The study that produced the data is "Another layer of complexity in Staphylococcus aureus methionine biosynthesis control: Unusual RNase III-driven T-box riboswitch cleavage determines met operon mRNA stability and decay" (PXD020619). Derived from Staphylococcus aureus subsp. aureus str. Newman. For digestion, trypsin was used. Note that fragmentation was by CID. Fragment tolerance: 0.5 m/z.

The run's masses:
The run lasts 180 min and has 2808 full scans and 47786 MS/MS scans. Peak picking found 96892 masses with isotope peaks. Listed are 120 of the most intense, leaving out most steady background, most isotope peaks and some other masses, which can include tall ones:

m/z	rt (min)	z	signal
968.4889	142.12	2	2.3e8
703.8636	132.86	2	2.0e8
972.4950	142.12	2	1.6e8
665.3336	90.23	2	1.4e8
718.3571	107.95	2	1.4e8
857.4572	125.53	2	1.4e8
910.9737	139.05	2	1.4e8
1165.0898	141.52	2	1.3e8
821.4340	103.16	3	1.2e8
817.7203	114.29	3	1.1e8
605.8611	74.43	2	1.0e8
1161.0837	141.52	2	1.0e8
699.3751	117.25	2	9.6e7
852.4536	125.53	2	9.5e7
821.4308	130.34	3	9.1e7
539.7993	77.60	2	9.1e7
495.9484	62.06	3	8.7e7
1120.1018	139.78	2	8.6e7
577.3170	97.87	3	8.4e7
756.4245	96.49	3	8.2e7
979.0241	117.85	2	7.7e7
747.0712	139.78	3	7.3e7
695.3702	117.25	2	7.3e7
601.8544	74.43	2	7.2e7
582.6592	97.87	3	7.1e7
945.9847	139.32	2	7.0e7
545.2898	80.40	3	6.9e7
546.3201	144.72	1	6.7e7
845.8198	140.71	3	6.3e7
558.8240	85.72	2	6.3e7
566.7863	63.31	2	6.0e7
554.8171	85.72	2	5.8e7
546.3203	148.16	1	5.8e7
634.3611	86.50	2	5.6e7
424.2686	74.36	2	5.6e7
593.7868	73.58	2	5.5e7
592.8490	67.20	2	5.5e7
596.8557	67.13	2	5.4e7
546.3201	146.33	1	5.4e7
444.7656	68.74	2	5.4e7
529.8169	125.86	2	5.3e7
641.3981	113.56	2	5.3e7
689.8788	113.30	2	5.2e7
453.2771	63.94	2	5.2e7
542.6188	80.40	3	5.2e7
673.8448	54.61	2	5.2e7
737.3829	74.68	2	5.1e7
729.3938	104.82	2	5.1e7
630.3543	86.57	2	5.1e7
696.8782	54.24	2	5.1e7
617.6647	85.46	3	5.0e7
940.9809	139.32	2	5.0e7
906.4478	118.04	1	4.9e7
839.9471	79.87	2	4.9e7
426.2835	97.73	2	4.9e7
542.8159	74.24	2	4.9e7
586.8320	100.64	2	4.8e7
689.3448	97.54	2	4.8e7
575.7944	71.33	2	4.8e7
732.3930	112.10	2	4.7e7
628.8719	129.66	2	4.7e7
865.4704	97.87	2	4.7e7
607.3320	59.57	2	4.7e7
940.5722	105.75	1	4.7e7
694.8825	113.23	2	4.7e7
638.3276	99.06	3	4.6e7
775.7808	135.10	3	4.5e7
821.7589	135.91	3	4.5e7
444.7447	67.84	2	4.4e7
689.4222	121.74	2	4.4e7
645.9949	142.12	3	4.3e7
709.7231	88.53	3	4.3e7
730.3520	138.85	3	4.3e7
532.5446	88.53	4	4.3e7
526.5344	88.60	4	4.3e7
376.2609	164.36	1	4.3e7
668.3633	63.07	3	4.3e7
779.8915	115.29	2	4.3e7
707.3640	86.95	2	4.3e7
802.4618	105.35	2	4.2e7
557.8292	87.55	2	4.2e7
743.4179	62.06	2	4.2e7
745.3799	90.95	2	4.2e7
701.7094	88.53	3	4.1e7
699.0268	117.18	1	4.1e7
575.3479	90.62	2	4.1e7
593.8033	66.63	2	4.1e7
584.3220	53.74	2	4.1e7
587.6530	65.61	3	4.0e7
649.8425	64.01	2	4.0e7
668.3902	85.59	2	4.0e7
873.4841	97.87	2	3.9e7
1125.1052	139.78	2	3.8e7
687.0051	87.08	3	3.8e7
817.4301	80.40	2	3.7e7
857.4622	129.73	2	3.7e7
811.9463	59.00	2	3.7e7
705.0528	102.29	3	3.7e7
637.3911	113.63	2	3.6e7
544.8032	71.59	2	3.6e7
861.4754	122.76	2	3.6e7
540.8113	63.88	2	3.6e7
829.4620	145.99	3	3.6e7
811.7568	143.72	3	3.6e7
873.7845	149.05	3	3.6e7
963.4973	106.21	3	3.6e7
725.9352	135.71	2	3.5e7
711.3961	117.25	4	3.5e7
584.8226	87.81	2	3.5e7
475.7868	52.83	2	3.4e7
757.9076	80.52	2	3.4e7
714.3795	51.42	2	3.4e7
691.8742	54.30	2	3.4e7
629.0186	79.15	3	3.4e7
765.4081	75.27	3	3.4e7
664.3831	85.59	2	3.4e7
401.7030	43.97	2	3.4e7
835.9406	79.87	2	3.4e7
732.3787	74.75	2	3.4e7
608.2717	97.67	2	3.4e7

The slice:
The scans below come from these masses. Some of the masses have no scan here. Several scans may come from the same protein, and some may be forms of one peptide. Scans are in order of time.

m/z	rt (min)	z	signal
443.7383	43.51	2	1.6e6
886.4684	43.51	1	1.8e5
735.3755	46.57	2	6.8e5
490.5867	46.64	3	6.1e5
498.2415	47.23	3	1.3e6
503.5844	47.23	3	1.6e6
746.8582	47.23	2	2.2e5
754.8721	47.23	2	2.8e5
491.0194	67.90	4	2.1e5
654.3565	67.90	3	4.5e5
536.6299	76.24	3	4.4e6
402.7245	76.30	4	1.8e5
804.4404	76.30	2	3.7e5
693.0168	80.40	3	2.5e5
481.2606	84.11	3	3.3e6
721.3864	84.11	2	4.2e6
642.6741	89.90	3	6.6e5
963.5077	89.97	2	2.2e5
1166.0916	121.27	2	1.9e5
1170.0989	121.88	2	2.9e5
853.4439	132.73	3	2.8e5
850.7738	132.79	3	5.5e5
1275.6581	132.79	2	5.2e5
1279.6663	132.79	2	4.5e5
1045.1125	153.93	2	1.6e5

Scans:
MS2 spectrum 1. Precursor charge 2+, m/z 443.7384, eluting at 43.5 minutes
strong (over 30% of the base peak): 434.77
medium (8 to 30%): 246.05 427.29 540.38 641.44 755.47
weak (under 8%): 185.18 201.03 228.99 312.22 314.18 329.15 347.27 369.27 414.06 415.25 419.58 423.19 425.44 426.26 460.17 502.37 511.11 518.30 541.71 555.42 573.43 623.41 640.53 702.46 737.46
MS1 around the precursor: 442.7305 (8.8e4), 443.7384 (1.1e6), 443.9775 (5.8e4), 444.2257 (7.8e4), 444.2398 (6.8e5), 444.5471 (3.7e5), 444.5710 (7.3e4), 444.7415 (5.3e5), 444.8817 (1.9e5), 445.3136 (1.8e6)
Ion assignments: 434.77: parent-H2O^2, 641.44: y5, 427.29: y3, 246.05: b2, 540.38: y4, 755.47: y6, 623.41: y5-H2O, 347.27: b3, 312.22: y5-H2O^2, 314.18: y2, 228.99: b2-NH3, 329.15: b3-H2O, 737.46: y6-H2O, 185.18: y1
Potential peptides:
- MNTLIER(+10.01) [99%]
Protein: Chaperone protein DnaK (dnaK, A6QHC3)

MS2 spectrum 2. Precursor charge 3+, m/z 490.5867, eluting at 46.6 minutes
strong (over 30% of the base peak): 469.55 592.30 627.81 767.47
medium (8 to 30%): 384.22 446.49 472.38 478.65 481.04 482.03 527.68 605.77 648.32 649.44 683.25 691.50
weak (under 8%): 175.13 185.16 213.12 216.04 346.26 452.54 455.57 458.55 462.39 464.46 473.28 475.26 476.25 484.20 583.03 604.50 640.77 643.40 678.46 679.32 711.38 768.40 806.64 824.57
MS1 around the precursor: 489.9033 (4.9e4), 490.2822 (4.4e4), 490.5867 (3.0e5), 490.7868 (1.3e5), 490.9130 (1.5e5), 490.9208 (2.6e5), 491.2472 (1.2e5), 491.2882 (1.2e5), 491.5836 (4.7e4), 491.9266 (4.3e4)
Ion assignments: 627.81: y11^2, 592.30: y10^2, 527.68: y9^2, 691.50: y6, 649.44: b12-H2O^2, 648.32: b6-H2O, 216.04: b2, 678.46: y12^2, 185.16: y3^2, 484.20: y8^2
Potential peptides:
- NTAESYLGEK(+8.01)VDK(+8.01) [99%]
Protein: Chaperone protein DnaK (dnaK, A6QHC3)

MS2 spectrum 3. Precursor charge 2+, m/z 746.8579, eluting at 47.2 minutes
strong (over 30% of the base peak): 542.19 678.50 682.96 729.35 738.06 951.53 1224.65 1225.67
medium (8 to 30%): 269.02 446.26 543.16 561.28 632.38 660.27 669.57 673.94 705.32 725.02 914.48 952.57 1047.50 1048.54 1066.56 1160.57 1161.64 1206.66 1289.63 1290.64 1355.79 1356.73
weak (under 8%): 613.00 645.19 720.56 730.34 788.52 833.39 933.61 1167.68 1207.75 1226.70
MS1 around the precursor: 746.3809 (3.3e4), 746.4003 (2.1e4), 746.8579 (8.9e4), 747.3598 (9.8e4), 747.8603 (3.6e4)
Ion assignments: 738.06: parent-H2O^2, 1224.65: y11, 678.50: y12^2, 1225.67: y11 13C, 951.53: y8, 542.19: b5, 1047.50: b9, 269.02: b2, 1289.63: b11, 446.26: y4, 1355.79: y12, 952.57: y8 13C, 1290.64: b11 13C, 660.27: y6, 1160.57: b10, 914.48: b8-H2O, 561.28: y5, 669.57: y12-H2O^2, 705.32: b6, 1206.66: y11-H2O, 673.94: b12^2, 1356.73: y12 13C, 1161.64: b10 13C, 543.16: b5 13C, 1066.56: y9, 1207.75: y11-H2O 13C, 833.39: b7, 1167.68: y10, 645.19: b11^2, 788.52: y7, 933.61: y8-H2O, 613.00: y11^2
Potential peptides:
- HMGTDYKVDIEGK [99%]
Protein: Chaperone protein DnaK (dnaK, A6QHC3)

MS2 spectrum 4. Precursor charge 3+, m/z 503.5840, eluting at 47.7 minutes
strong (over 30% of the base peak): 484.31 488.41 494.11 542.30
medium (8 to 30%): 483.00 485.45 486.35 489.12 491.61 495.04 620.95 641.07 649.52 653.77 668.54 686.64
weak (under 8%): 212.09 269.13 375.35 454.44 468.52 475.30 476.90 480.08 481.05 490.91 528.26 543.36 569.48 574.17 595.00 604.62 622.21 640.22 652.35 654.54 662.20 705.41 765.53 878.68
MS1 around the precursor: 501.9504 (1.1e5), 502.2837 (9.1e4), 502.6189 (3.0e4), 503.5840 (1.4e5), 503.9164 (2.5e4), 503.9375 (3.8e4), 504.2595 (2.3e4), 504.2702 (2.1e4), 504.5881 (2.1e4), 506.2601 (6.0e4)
Compared with scan 3, the neutral mass is about 16.03 Da heavier. The peaks in common include that scan's b6. Shifted by that mass, divided by the ion's charge: scan 3's y11^2 to 620.95, y12^2 to 686.64.
Ion assignments: 484.31: y8^2, 668.54: y6, 620.95: y11^2, 686.64: y12^2, 649.52: b11^2, 705.41: b6, 569.48: y5, 528.26: b9^2, 454.44: y4
Potential peptides:
- HMGTDYK(+8.01)VDIEGK(+8.01) [99%]
Protein: Chaperone protein DnaK (dnaK, A6QHC3)

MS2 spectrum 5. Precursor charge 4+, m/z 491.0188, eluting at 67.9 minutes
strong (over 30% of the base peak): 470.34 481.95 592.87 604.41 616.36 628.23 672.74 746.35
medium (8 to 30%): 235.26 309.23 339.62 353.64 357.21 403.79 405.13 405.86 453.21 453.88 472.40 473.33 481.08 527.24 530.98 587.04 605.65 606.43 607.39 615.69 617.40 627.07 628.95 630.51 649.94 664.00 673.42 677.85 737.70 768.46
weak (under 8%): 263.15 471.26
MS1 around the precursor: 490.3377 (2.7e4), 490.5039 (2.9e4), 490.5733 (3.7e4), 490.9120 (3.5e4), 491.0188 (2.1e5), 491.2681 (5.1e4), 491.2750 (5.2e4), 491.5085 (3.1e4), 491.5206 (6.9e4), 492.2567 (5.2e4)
Ion assignments: 672.74: b12^2, 628.23: y10^2, 746.35: b13^2, 470.34: y4, 616.36: b11^2, 664.00: b12-H2O^2, 357.21: y3, 607.39: b6, 677.85: y11^2, 309.23: y5^2, 471.26: y4 13C
Potential peptides:
- ALK(+8.01)DNGVDR(+10.01)EDLFITTK(+8.01) [99%]
Protein: Aldo/keto reductase family protein (NWMN_0672, A0A0H3K7I4)

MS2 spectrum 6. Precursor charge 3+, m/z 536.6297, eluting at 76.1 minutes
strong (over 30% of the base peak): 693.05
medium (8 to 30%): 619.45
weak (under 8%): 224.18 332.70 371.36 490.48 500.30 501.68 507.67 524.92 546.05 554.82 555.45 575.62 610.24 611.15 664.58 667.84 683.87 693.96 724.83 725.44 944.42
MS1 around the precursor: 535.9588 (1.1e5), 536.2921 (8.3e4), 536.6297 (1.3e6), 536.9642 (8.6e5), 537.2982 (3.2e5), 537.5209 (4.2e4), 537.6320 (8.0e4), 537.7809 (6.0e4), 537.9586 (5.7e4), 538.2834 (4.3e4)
Ion assignments: 693.05: y11^2, 619.45: y10^2, 332.70: y5^2, 490.48: y8^2, 554.82: y9^2, 224.18: b2
Potential peptides:
- SK(+8.01)FEELSDSLIR(+10.01)R(+10.01) [90%]
Protein: Chaperone protein DnaK (dnaK, A6QHC3)

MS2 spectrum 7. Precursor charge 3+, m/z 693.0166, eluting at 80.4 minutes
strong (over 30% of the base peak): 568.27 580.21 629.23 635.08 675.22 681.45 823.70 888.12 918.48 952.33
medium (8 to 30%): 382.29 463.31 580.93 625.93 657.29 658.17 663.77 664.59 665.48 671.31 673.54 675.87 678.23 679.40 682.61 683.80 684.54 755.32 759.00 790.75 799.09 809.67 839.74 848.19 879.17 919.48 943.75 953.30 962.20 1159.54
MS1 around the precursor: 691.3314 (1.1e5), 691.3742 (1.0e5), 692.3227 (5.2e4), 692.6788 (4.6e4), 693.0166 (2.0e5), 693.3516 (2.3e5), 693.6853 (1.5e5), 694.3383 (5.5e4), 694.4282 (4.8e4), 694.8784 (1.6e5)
Ion assignments: 888.12: y15^2, 635.08: b11^2 or y16^3, 568.27: y5, 675.22: b6, 823.70: y14^2, 952.33: y16^2, 759.00: y13^2, 658.17: b6-NH3 or y17-H2O^3, 679.40: y6-NH3, 755.32: b13^2, 809.67: y7, 848.19: b15^2, 879.17: y15-H2O^2, 799.09: b14^2, 657.29: b6-H2O, 382.29: y3, 625.93: b11-H2O^2, 463.31: y4-H2O, 962.20: b17^2
Potential peptides:
- SSQEENQAK(+8.01)EELQSVLNK(+8.01) [99%]
Protein: Cell division protein DivIB (ftsQ, A0A0H3KCB3)

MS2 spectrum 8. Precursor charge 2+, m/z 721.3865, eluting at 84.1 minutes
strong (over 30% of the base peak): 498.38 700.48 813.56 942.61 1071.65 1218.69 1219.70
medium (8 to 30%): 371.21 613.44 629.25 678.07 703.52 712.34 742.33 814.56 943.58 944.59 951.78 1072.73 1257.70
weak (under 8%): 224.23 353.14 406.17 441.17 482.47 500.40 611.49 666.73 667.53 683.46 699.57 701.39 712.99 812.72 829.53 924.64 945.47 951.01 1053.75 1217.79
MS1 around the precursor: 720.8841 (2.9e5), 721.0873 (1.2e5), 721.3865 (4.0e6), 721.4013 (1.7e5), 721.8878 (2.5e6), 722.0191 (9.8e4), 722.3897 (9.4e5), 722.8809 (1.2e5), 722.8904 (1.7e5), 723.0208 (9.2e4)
Ion assignments: 1218.69: y10, 700.48: y6, 813.56: y7, 1071.65: y9, 942.61: y8, 498.38: y4, 1219.70: y10 13C, 944.59: b8, 613.44: y5, 712.34: parent-H2O^2, 742.33: b6, 1072.73: y9 13C, 629.25: b5, 678.07: y11^2, 371.21: b3, 1257.70: b11, 943.58: y8 13C, 814.56: y7 13C, 611.49: b5-H2O, 224.23: b2, 701.39: y6 13C, 500.40: b4, 1053.75: y9-H2O, 945.47: b8 13C, 482.47: b4-H2O, 829.53: b7, 683.46: y6-NH3, 924.64: y8-H2O
Potential peptides:
- SK(+8.01)FEELSDSLIR(+10.01) [99%]
Protein: Chaperone protein DnaK (dnaK, A6QHC3)

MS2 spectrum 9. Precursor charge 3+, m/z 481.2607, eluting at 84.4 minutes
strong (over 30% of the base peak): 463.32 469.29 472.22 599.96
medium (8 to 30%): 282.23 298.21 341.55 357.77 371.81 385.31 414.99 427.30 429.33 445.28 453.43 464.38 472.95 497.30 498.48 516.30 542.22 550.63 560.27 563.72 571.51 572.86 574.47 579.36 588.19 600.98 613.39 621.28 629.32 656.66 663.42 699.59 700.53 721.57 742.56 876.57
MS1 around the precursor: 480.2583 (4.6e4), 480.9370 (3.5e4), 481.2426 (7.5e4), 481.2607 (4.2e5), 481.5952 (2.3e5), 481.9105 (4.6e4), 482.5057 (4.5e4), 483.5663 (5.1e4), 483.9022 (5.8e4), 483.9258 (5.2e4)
Same neutral mass as scan 8, in a different charge state and at about the same time. The peaks in common include that scan's b6, y4 and y5.
Ion assignments: 472.95: b8^2, 613.39: y5, 516.30: b9^2, 629.32: b5 or b11^2, 742.56: b6, 298.21: y2, 498.48: y4, 572.86: b10^2, 371.81: b6^2
Potential peptides:
- SK(+8.01)FEELSDSLIR(+10.01) [98%]
Protein: Chaperone protein DnaK (dnaK, A6QHC3)

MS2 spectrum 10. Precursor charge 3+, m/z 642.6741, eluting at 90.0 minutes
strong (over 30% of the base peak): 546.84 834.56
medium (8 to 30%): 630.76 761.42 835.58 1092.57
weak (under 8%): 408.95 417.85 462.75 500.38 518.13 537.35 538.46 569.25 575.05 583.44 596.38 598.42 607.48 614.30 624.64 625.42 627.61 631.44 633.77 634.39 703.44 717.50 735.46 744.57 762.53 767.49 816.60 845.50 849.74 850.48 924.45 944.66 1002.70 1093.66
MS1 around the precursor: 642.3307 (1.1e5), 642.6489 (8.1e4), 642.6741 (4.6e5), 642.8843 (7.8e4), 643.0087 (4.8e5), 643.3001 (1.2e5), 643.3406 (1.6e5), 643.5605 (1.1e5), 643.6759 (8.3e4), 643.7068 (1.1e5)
Ion assignments: 546.84: y9^2, 834.56: b8, 1092.57: y9, 761.42: y6, 835.58: b8 13C, 614.30: y5, 924.45: y7, 634.39: b6, 735.46: b7, 583.44: b11^2, 1093.66: y9 13C, 703.44: y12^2, 717.50: b7-H2O, 462.75: y7^2, 1002.70: b10
Potential peptides:
- VDK(+8.01)AVITVPAYFNDAER(+10.01) [99%]
Protein: Chaperone protein DnaK (dnaK, A6QHC3)

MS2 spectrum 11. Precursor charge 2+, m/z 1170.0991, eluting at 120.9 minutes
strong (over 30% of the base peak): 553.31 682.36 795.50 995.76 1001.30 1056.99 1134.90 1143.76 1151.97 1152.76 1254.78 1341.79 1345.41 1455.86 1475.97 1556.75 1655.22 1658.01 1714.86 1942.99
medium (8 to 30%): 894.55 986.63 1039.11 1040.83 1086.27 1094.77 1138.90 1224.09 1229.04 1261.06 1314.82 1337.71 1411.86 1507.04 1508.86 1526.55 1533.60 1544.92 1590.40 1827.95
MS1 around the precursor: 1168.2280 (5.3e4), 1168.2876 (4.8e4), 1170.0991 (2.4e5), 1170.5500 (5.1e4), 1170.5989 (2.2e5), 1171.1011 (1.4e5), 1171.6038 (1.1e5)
Ion assignments: 1658.01: y15 or b16, 1714.86: y16, 795.50: y7, 1556.75: y14, 1341.79: y12, 995.76: y9, 1455.86: y13, 1942.99: y18, 553.31: y5, 682.36: y6, 1056.99: y20^2, 1254.78: y11, 1094.77: y10, 1544.92: b15, 1827.95: y17, 894.55: y8
Potential peptides:
- IIGIDLGTTNSC(+57.02)VTVLEGDEPK(+8.01) [99%]
Protein: Chaperone protein DnaK (dnaK, A6QHC3)

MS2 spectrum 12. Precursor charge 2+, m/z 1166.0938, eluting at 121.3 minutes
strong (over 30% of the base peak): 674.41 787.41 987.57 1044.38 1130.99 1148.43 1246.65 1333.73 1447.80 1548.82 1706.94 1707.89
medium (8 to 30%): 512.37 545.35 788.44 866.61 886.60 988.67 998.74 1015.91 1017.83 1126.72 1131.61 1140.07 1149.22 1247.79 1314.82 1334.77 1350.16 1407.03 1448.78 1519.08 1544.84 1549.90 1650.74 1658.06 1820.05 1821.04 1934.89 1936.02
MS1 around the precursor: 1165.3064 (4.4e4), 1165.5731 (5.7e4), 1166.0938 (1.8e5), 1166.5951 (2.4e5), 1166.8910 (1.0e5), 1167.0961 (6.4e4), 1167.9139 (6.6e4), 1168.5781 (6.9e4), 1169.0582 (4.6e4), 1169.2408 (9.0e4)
Against scan 11, the neutral mass is about 8.01 Da lighter. Shared peaks include scan 11's b15. Moved by the same mass: that scan's y5 to 545.35, y6 to 674.41, y7 to 787.41, y8 to 886.60, y9 to 987.57.
Ion assignments: 787.41: y7, 1706.94: y16, 987.57: y9, 1548.82: y14, 1447.80: y13, 1333.73: y12, 1246.65: y11, 1707.89: y16 13C, 674.41: y6, 1334.77: y12 13C, 545.35: y5, 1549.90: y14 13C, 1448.78: y13 13C, 788.44: y7 13C, 886.60: y8, 988.67: y9 13C, 1544.84: b15, 1820.05: y17, 1658.06: b16, 1821.04: y17 13C, 1936.02: y18 13C, 866.61: b9-H2O, 512.37: b5, 1247.79: y11 13C, 1934.89: y18, 998.74: b10
Potential peptides:
- IIGIDLGTTNSC(+57.02)VTVLEGDEPK [99%]
Protein: Chaperone protein DnaK (dnaK, A6QHC3)

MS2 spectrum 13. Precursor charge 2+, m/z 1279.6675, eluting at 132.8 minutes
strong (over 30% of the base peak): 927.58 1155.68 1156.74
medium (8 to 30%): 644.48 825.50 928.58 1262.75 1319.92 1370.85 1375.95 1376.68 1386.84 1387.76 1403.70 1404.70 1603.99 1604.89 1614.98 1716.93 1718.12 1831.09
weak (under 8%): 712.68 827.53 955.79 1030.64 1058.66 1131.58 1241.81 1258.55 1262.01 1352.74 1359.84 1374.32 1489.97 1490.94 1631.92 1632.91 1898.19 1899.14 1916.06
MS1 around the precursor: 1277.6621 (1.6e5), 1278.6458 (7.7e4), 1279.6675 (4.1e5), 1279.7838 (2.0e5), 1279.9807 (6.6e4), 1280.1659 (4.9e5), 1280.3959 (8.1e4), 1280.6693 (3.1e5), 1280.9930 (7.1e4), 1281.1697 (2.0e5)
Ion assignments: 1155.68: y11, 1156.74: y11 13C, 927.58: y9, 1386.84: b12-NH3, 928.58: y9 13C, 1716.93: y16, 644.48: y6, 1375.95: y13, 1604.89: y15 13C, 1387.76: b12-NH3 13C, 1603.99: y15, 1403.70: b12, 825.50: b7-NH3, 1614.98: b14-NH3, 1632.91: b14 13C, 1631.92: b14, 1058.66: y10, 1489.97: y14, 1490.94: y14 13C, 955.79: b8
Potential peptides:
- MLNEIQILNNGYPMPSVGLGVYK(+8.01) [90%]
Protein: Aldo/keto reductase family protein (NWMN_0672, A0A0H3K7I4)

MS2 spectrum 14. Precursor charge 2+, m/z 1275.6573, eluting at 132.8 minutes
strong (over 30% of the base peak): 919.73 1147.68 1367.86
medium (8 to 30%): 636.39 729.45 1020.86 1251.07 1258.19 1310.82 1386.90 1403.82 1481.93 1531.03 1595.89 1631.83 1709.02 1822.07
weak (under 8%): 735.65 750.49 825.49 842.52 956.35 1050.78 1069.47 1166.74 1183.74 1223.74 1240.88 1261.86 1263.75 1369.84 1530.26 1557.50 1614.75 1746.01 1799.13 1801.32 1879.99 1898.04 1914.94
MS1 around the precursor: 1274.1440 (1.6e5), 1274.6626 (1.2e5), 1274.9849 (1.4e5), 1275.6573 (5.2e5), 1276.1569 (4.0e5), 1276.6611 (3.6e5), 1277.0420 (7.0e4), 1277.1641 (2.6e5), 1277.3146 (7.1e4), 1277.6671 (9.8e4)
Relative to scan 13, this peptide measures about 8.02 Da lighter. Recurring here: scan 13's b12 and b14. Moved by the same mass: that scan's y6 to 636.39, y9 to 919.73, y10 to 1050.78, y11 to 1147.68, y13 to 1367.86.
Ion assignments: 1147.68: y11, 919.73: y9, 1367.86: y13, 1403.82: b12, 1595.89: y15, 1310.82: y12, 1386.90: b12-NH3, 1709.02: y16, 1481.93: y14, 1631.83: b14, 636.39: y6, 729.45: b6, 1822.07: y17, 1914.94: b17, 1166.74: b10-NH3, 735.65: y7, 1223.74: b11-NH3, 842.52: b7, 1183.74: b10, 825.49: b7-NH3, 1240.88: b11, 1898.04: b17-NH3, 1614.75: b14-NH3, 1050.78: y10
Potential peptides:
- MLNEIQILNNGYPMPSVGLGVYK [99%]
Protein: Aldo/keto reductase family protein (NWMN_0672, A0A0H3K7I4)

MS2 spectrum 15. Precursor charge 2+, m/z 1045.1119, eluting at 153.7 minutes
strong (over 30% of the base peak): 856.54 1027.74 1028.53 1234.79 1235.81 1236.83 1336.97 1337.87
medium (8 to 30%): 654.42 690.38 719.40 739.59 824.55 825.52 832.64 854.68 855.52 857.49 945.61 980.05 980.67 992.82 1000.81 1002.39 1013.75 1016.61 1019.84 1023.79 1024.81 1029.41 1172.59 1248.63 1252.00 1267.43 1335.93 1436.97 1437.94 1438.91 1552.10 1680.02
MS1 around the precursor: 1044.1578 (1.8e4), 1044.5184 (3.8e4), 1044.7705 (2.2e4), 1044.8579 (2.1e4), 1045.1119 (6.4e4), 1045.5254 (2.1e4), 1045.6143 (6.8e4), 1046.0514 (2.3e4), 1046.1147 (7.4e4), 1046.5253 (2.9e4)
Ion assignments: 1234.79: y12, 654.42: y6, 1335.93: y13, 855.52: b8, 824.55: y8
Potential peptides:
- DVVLLDVTPLSLGIEILGGR(+10.01) [60%]
- another sequence or form [40%]
Protein: Chaperone protein DnaK (dnaK, A6QHC3), if the peptide is right

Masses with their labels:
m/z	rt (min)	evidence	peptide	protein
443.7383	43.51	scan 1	MNTLIER(+10.01)	dnaK
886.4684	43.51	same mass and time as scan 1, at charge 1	MNTLIER(+10.01)	dnaK
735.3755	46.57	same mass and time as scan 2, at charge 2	NTAESYLGEK(+8.01)VDK(+8.01)	dnaK
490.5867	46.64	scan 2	NTAESYLGEK(+8.01)VDK(+8.01)	dnaK
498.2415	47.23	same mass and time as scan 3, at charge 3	HMGTDYKVDIEGK	dnaK
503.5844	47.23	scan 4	HMGTDYK(+8.01)VDIEGK(+8.01)	dnaK
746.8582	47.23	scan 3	HMGTDYKVDIEGK	dnaK
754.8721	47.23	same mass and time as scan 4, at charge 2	HMGTDYK(+8.01)VDIEGK(+8.01)	dnaK
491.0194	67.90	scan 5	ALK(+8.01)DNGVDR(+10.01)EDLFITTK(+8.01)	Aldo/keto reductase family protein (A0A0H3K7I4)
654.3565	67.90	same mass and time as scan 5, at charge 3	ALK(+8.01)DNGVDR(+10.01)EDLFITTK(+8.01)	Aldo/keto reductase family protein (A0A0H3K7I4)
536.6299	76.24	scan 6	SK(+8.01)FEELSDSLIR(+10.01)R(+10.01)	dnaK
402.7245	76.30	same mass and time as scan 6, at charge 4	SK(+8.01)FEELSDSLIR(+10.01)R(+10.01)	dnaK
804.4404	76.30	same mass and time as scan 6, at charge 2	SK(+8.01)FEELSDSLIR(+10.01)R(+10.01)	dnaK
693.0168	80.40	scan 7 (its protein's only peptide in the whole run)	SSQEENQAK(+8.01)EELQSVLNK(+8.01)	ftsQ (rests on one peptide)
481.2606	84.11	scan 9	SK(+8.01)FEELSDSLIR(+10.01)	dnaK
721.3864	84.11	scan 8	SK(+8.01)FEELSDSLIR(+10.01)	dnaK
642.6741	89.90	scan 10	VDK(+8.01)AVITVPAYFNDAER(+10.01)	dnaK
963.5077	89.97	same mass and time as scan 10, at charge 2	VDK(+8.01)AVITVPAYFNDAER(+10.01)	dnaK
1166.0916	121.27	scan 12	IIGIDLGTTNSC(+57.02)VTVLEGDEPK	dnaK
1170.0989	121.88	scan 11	IIGIDLGTTNSC(+57.02)VTVLEGDEPK(+8.01)	dnaK
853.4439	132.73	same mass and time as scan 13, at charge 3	MLNEIQILNNGYPMPSVGLGVYK(+8.01)	Aldo/keto reductase family protein (A0A0H3K7I4)
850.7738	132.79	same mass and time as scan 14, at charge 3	MLNEIQILNNGYPMPSVGLGVYK	Aldo/keto reductase family protein (A0A0H3K7I4)
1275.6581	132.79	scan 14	MLNEIQILNNGYPMPSVGLGVYK	Aldo/keto reductase family protein (A0A0H3K7I4)
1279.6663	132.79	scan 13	MLNEIQILNNGYPMPSVGLGVYK(+8.01)	Aldo/keto reductase family protein (A0A0H3K7I4)
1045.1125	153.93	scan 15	DVVLLDVTPLSLGIEILGGR(+10.01) (uncertain)	dnaK, if the peptide is right

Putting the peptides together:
- Scans 1, 2, 3, 4, 6, 8, 9, 10, 11 and 12: 7 peptides of Chaperone protein DnaK (dnaK, A6QHC3). These scans cover residues 4-25, 70-82, 99-125, 273-285 and 378-384 of its 610 residues. Scan 15 may belong here too.
- Scans 5, 13 and 14: 2 peptides of Aldo/keto reductase family protein (NWMN_0672, A0A0H3K7I4). These scans cover residues 1-23 and 59-75 of its 279 residues.